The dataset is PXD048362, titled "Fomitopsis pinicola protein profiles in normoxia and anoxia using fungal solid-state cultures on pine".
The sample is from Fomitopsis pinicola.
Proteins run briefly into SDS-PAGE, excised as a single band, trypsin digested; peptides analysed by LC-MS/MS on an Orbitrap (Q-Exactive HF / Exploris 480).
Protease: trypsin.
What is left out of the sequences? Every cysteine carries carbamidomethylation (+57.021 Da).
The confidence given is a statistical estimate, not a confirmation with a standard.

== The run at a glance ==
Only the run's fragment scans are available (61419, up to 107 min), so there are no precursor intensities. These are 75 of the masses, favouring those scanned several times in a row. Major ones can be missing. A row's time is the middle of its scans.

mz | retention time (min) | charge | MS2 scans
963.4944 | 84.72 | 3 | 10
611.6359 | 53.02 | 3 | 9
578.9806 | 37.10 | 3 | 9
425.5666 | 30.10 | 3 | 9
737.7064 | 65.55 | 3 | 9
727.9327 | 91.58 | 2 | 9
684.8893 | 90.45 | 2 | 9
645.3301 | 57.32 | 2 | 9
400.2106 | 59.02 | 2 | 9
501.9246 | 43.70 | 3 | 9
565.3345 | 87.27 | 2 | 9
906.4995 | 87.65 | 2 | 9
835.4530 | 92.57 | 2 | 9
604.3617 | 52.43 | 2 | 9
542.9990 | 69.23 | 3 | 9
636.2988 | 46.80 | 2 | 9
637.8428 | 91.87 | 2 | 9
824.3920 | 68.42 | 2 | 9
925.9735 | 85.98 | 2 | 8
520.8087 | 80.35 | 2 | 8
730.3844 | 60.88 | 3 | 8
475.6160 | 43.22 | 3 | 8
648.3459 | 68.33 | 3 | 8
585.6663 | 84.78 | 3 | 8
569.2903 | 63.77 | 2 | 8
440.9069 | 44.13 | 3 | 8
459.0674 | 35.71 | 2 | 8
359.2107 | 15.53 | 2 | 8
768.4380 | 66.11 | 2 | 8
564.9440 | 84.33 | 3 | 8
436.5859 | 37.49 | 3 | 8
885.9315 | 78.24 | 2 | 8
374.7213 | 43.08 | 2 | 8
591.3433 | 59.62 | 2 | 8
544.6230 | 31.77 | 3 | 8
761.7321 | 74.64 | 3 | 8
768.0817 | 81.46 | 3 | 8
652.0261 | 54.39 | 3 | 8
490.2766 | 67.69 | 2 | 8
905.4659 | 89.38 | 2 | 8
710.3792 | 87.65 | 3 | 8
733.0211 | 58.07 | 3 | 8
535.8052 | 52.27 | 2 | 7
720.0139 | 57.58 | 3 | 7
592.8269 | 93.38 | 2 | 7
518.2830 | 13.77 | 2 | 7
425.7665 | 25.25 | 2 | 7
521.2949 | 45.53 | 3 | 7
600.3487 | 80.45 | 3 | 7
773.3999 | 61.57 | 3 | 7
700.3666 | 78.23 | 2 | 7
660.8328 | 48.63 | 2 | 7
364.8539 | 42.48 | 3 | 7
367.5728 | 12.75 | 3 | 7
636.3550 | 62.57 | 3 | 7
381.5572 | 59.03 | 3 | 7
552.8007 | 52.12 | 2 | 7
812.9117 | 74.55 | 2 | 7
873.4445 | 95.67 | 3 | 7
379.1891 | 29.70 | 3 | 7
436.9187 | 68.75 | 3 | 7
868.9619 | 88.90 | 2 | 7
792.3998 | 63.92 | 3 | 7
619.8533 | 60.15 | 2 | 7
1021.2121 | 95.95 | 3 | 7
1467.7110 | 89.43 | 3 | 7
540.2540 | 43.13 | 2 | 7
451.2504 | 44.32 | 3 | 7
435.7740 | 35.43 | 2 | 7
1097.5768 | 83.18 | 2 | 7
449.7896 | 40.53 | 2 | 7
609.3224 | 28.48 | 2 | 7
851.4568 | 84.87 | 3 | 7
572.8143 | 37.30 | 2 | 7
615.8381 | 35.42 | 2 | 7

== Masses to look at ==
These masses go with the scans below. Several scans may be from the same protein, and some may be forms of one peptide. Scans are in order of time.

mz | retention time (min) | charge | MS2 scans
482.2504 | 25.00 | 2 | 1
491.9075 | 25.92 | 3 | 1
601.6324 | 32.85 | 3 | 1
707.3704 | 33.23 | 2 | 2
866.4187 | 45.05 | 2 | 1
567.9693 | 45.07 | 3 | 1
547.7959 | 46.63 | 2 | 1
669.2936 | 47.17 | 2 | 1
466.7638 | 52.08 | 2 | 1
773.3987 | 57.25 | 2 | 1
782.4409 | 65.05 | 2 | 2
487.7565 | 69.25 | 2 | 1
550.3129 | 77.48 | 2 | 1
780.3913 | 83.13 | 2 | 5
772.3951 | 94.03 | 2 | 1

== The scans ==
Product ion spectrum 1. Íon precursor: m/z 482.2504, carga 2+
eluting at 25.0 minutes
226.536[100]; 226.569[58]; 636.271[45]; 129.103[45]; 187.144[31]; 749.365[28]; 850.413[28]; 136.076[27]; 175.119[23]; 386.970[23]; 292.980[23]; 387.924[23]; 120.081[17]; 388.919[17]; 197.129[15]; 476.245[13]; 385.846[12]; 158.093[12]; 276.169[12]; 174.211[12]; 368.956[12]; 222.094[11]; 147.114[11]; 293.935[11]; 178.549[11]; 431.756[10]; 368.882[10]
Identified fragments: y1-NH3 at 158.093, y1 at 175.119, a2 at 187.144, b2-H2O at 197.129, y2 at 276.169, y4 at 476.245, y5 at 636.271, y6 at 749.365, y7 at 850.413
Candidates:
1. ITICAETR (75%)
2. LTICAETR (25%)
Leucine and isoleucine cannot be told apart here.

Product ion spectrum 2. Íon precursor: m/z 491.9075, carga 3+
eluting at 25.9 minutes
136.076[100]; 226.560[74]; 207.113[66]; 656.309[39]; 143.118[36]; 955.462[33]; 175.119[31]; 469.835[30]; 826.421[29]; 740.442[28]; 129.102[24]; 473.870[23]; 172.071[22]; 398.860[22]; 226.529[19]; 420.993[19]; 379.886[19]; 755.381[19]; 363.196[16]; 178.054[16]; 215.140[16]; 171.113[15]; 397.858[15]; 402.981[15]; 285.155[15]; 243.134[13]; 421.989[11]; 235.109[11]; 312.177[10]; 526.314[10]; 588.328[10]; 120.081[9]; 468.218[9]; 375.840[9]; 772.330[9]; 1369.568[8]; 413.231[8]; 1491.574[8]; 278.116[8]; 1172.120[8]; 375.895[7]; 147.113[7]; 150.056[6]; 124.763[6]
Identified fragments: immonium Y at 136.076, y1 at 175.119, y3^2+ at 207.113, b2 at 235.109, NGL internal at 285.155, y2 at 312.177, y3 at 413.231, y5 at 656.309, y6 at 755.381, y7 at 826.421, y8 at 955.462
Candidates:
1. AYNGLEAVNETHR (99%)

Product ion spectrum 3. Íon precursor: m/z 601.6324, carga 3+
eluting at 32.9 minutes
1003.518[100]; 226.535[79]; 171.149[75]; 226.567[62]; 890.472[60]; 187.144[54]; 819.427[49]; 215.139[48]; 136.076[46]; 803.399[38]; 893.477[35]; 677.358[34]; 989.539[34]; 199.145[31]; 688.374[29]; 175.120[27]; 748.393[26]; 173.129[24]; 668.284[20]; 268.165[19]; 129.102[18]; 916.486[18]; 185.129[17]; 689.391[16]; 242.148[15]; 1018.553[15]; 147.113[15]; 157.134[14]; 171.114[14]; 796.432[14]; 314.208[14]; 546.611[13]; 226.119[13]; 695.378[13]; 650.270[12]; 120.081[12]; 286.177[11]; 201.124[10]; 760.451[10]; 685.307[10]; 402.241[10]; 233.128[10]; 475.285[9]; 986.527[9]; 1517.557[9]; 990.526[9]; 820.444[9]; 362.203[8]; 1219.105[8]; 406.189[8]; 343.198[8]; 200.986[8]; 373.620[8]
Identified fragments: immonium F at 120.081, y1-H2O at 129.102, immonium Y at 136.076, y1 at 147.113, y4 at 362.203, y5 at 475.285, b6-NH3 at 668.284, y7-H2O at 677.358, b6 at 685.307, y7 at 695.378, y8 at 796.432, y9 at 893.477, y10-H2O at 1003.518
Candidates:
1. QGQHFSPQPTGYLAGSK (90%)
Looks chimeric with: VVSIDTNAVQR, 2+, precursor 601.33. Ions: y1 at 175.120, b2 at 199.145, b3 at 286.177, y6 at 688.374, y7 at 803.399, y8 at 916.486

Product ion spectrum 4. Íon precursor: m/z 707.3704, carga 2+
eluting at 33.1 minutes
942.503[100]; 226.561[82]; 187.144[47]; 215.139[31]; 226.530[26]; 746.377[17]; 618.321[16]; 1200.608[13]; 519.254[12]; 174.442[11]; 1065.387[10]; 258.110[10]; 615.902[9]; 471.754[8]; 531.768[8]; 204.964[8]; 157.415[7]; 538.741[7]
Identified fragments: a2 at 187.144, b2 at 215.139, EQ internal at 258.110, y9^2+ at 471.754, y5 at 519.254, y6 at 618.321, y7 at 746.377, y9 at 942.503
Candidates:
1. TLEQPVQVGSAER (90%)

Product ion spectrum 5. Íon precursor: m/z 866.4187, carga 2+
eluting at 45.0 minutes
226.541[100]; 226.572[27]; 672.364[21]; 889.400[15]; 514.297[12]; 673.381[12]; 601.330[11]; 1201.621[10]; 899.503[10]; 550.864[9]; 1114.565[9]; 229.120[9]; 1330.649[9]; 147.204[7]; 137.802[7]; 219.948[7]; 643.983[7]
Identified fragments: y4 at 514.297, y5 at 601.330, y6 at 672.364, y8 at 899.503, y10 at 1114.565, y11 at 1201.621, y12 at 1330.649
Candidates:
1. WSQESSQNIASPELR (99%)

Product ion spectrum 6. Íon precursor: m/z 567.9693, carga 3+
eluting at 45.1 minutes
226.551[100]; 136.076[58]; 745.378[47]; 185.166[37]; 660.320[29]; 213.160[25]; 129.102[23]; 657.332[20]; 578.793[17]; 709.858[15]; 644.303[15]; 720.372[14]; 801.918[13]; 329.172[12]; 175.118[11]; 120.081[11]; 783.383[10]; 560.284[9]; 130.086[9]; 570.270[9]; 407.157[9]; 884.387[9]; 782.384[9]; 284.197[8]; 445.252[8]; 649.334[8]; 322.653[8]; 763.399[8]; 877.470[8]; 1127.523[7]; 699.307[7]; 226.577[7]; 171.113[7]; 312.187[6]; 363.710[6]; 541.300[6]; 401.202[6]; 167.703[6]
Identified fragments: immonium Y at 136.076, AV internal at 171.113, y1 at 175.118, a2 at 185.166, b2 at 213.160, b3 at 284.197, YEN internal at 407.157, y10-NH3^2+ at 570.270, y10^2+ at 578.793, y11^2+ at 660.320, y12^2+ at 709.858, y13^2+ at 745.378, y7-H2O at 782.384, y7-NH3 at 783.383, y14^2+ at 801.918
Candidates:
1. VLAVYENLPEEGGRR (90%)

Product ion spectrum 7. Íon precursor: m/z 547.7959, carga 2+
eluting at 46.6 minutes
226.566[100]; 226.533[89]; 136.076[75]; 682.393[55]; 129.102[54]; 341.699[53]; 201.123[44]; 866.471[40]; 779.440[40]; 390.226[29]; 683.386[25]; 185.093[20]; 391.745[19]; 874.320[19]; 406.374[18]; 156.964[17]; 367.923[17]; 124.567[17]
Identified fragments: a2 at 201.123, y6^2+ at 341.699, y7^2+ at 390.226, y6 at 682.393, y7 at 779.440, y8 at 866.471
Candidates:
1. DISPPPELAR (90%)

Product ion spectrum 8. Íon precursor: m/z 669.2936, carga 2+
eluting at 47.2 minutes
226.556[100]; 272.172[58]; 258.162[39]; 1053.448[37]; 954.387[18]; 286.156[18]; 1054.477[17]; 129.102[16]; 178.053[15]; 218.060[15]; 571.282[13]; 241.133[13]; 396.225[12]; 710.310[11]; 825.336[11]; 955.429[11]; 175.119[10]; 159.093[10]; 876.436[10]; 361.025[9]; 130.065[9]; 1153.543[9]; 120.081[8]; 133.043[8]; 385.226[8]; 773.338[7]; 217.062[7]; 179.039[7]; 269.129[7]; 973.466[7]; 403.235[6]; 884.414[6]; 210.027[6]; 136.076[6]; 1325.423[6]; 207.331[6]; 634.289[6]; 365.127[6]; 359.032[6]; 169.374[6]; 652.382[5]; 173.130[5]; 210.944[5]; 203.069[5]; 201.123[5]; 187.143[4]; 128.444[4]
Identified fragments: immonium F at 120.081, a1 at 133.043, y1 at 175.119, b2 at 218.060, y2 at 272.172, b3 at 365.127, y5 at 571.282, y7 at 773.338, y9 at 973.466
Candidates:
1. CGFSLSDPSDPR (99%)

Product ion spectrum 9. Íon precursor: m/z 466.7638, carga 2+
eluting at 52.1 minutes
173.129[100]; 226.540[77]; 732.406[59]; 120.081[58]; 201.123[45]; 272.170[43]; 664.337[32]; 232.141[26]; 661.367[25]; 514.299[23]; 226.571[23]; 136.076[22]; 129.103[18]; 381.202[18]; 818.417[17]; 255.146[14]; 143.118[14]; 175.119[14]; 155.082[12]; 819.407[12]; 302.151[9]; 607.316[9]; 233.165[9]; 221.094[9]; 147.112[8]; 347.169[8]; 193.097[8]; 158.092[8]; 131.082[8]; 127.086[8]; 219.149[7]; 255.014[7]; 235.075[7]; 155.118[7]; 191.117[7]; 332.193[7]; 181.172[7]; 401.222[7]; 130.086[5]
Identified fragments: immonium F at 120.081, y1-NH3 at 158.092, a2 at 173.129, y1 at 175.119, b2 at 201.123, y2-NH3 at 255.146, y2 at 272.170, y3 at 401.222, y4 at 514.299, b6 at 661.367, y6 at 732.406
Candidates:
1. SLAFIEPR (99%)

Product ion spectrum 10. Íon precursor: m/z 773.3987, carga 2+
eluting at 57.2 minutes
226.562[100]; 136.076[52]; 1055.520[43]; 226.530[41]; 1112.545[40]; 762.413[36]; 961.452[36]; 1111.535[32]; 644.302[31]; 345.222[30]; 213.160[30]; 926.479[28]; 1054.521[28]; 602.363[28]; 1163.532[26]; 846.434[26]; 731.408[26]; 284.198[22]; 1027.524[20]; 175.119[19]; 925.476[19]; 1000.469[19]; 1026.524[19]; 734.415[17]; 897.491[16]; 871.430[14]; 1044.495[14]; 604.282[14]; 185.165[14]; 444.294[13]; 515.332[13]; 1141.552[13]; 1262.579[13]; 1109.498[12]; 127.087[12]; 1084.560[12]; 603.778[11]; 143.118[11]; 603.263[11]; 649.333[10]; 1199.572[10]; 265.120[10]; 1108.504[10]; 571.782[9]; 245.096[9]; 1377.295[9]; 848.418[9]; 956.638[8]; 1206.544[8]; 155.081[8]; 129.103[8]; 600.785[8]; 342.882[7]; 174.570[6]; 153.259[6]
Against scan 6, the neutral mass is about 156.10 Da lighter. The peaks in common include scan 6's b2, b3 and y1.
Identified fragments: immonium Y at 136.076, y1 at 175.119, a2 at 185.165, b2 at 213.160, b3 at 284.198, y6 at 644.302, y8 at 871.430, y9 at 1000.469, y10 at 1163.532
Candidates:
1. VLAVYENLPEEGGR (99%)
Looks chimeric with: YRVETLYEGPM(+15.99)DDESAVGIR, 3+, precursor 772.70. Ions: y4 at 444.294, y5 at 515.332, y6 at 602.363, b5 at 649.333, y7 at 731.408, b6 at 762.413, y8 at 846.434, b7 at 925.476, b8 at 1054.521, y10 at 1108.504, y12 at 1262.579

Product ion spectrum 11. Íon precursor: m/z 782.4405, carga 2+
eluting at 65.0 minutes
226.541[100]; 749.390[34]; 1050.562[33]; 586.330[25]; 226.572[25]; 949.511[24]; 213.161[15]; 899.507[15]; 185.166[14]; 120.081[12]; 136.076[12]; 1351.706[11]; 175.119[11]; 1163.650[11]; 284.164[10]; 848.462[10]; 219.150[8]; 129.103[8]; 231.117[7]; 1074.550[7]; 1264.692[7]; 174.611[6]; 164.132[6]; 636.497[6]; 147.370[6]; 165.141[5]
Identified fragments: immonium Y at 136.076, y1 at 175.119, a2 at 185.166, b2 at 213.161, y5 at 586.330, y6 at 749.390, y7 at 848.462, y8 at 949.511, y9 at 1050.562, y10 at 1163.650, y11 at 1264.692, y12 at 1351.706
Candidates:
1. VLSTLTTVYPINSR (99%)

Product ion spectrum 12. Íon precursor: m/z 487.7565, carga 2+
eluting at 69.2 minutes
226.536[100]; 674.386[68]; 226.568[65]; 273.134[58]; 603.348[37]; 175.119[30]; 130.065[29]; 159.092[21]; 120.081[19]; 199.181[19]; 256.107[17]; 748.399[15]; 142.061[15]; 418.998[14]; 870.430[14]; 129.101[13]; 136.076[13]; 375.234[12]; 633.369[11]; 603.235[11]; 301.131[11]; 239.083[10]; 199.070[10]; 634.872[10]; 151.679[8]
Identified fragments: immonium W at 159.092, y1 at 175.119, a2 at 273.134, b2 at 301.131, y3 at 375.234, y5 at 603.348, y6 at 674.386
Candidates:
1. NWADILSR (98%)

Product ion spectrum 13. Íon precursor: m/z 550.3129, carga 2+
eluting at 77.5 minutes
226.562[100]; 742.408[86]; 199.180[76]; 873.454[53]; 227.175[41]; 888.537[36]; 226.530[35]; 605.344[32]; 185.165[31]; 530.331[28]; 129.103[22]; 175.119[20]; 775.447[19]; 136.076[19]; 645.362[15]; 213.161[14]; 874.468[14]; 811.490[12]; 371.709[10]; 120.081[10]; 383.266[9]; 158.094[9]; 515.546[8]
Identified fragments: y1-NH3 at 158.094, y1 at 175.119, a2 at 199.180, b2 at 227.175, y6^2+ at 371.709, y4 at 530.331, y5 at 645.362, y6 at 742.408, y7 at 873.454
Candidates:
1. LIMPDLLER (99%)

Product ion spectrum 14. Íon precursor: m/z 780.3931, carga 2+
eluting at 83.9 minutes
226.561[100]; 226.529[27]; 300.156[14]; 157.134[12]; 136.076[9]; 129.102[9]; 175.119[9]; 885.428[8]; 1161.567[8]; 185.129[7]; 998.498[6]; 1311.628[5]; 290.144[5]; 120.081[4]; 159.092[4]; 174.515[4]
Identified fragments: immonium Y at 136.076, a2 at 157.134, y1 at 175.119, b2 at 185.129, b3 at 300.156, y7 at 885.428, y8 at 998.498, y9 at 1161.567
Candidates:
1. AIDVYLLDYAM(+15.99)TR (99%)

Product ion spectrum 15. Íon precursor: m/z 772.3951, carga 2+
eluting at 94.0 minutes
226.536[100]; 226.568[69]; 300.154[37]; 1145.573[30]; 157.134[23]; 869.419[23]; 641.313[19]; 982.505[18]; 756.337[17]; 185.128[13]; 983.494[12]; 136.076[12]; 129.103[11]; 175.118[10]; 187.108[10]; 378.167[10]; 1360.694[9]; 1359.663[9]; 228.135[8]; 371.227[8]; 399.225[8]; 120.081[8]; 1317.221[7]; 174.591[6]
Compared with scan 14, this peptide measures about 16.00 Da lighter. The peaks in common include that scan's b2, b3 and y1. Shifted by that mass: that scan's y7 to 869.419, y8 to 982.505, y9 to 1145.573.
Identified fragments: immonium Y at 136.076, a2 at 157.134, y1 at 175.118, b2 at 185.128, b3 at 300.154, a4 at 371.227, DVY internal at 378.167, b4 at 399.225, y5 at 641.313, y6 at 756.337, y7 at 869.419, y8 at 982.505, y9 at 1145.573, y11 at 1359.663
Candidates:
1. AIDVYLLDYAMTR (99%)

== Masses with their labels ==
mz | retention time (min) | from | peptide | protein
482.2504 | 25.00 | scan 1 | ITICAETR (I or L uncertain) | ARM repeat-containing protein (S8FBW6)
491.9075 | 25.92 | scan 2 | AYNGLEAVNETHR | ARM repeat-containing protein (S8FBW6)
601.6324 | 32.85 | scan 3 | QGQHFSPQPTGYLAGSK | ARM repeat-containing protein (S8FBW6)
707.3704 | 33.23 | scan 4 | TLEQPVQVGSAER | ARM repeat-containing protein (S8FBW6)
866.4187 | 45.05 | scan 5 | WSQESSQNIASPELR | ARM repeat-containing protein (S8FBW6)
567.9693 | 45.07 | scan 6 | VLAVYENLPEEGGRR | ARM repeat-containing protein (S8FBW6)
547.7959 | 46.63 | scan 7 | DISPPPELAR | ARM repeat-containing protein (S8FBW6)
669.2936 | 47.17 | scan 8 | CGFSLSDPSDPR | ARM repeat-containing protein (S8FBW6)
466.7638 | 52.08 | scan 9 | SLAFIEPR | ARM repeat-containing protein (S8FBW6)
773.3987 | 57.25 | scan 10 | VLAVYENLPEEGGR | ARM repeat-containing protein (S8FBW6)
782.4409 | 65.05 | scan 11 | VLSTLTTVYPINSR | ARM repeat-containing protein (S8FBW6)
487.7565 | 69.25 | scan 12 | NWADILSR | ARM repeat-containing protein (S8FBW6)
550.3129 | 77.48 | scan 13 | LIMPDLLER | ARM repeat-containing protein (S8FBW6)
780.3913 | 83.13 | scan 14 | AIDVYLLDYAM(+15.99)TR | ARM repeat-containing protein (S8FBW6)
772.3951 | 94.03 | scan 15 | AIDVYLLDYAMTR | ARM repeat-containing protein (S8FBW6)

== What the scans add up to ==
- Scans 1, 2, 3, 4, 5, 6, 7, 8, 9, 10, 11, 12, 13, 14 and 15: 14 peptides of ARM repeat-containing protein (FOMPIDRAFT_148769, S8FBW6, Fomitopsis schrenkii). These scans cover residues 61-68, 118-125, 355-371, 467-496, 630-644, 803-816, 941-952, 993-1005, 1265-1274, 1338-1350 and 1411-1425 of its 1935 residues.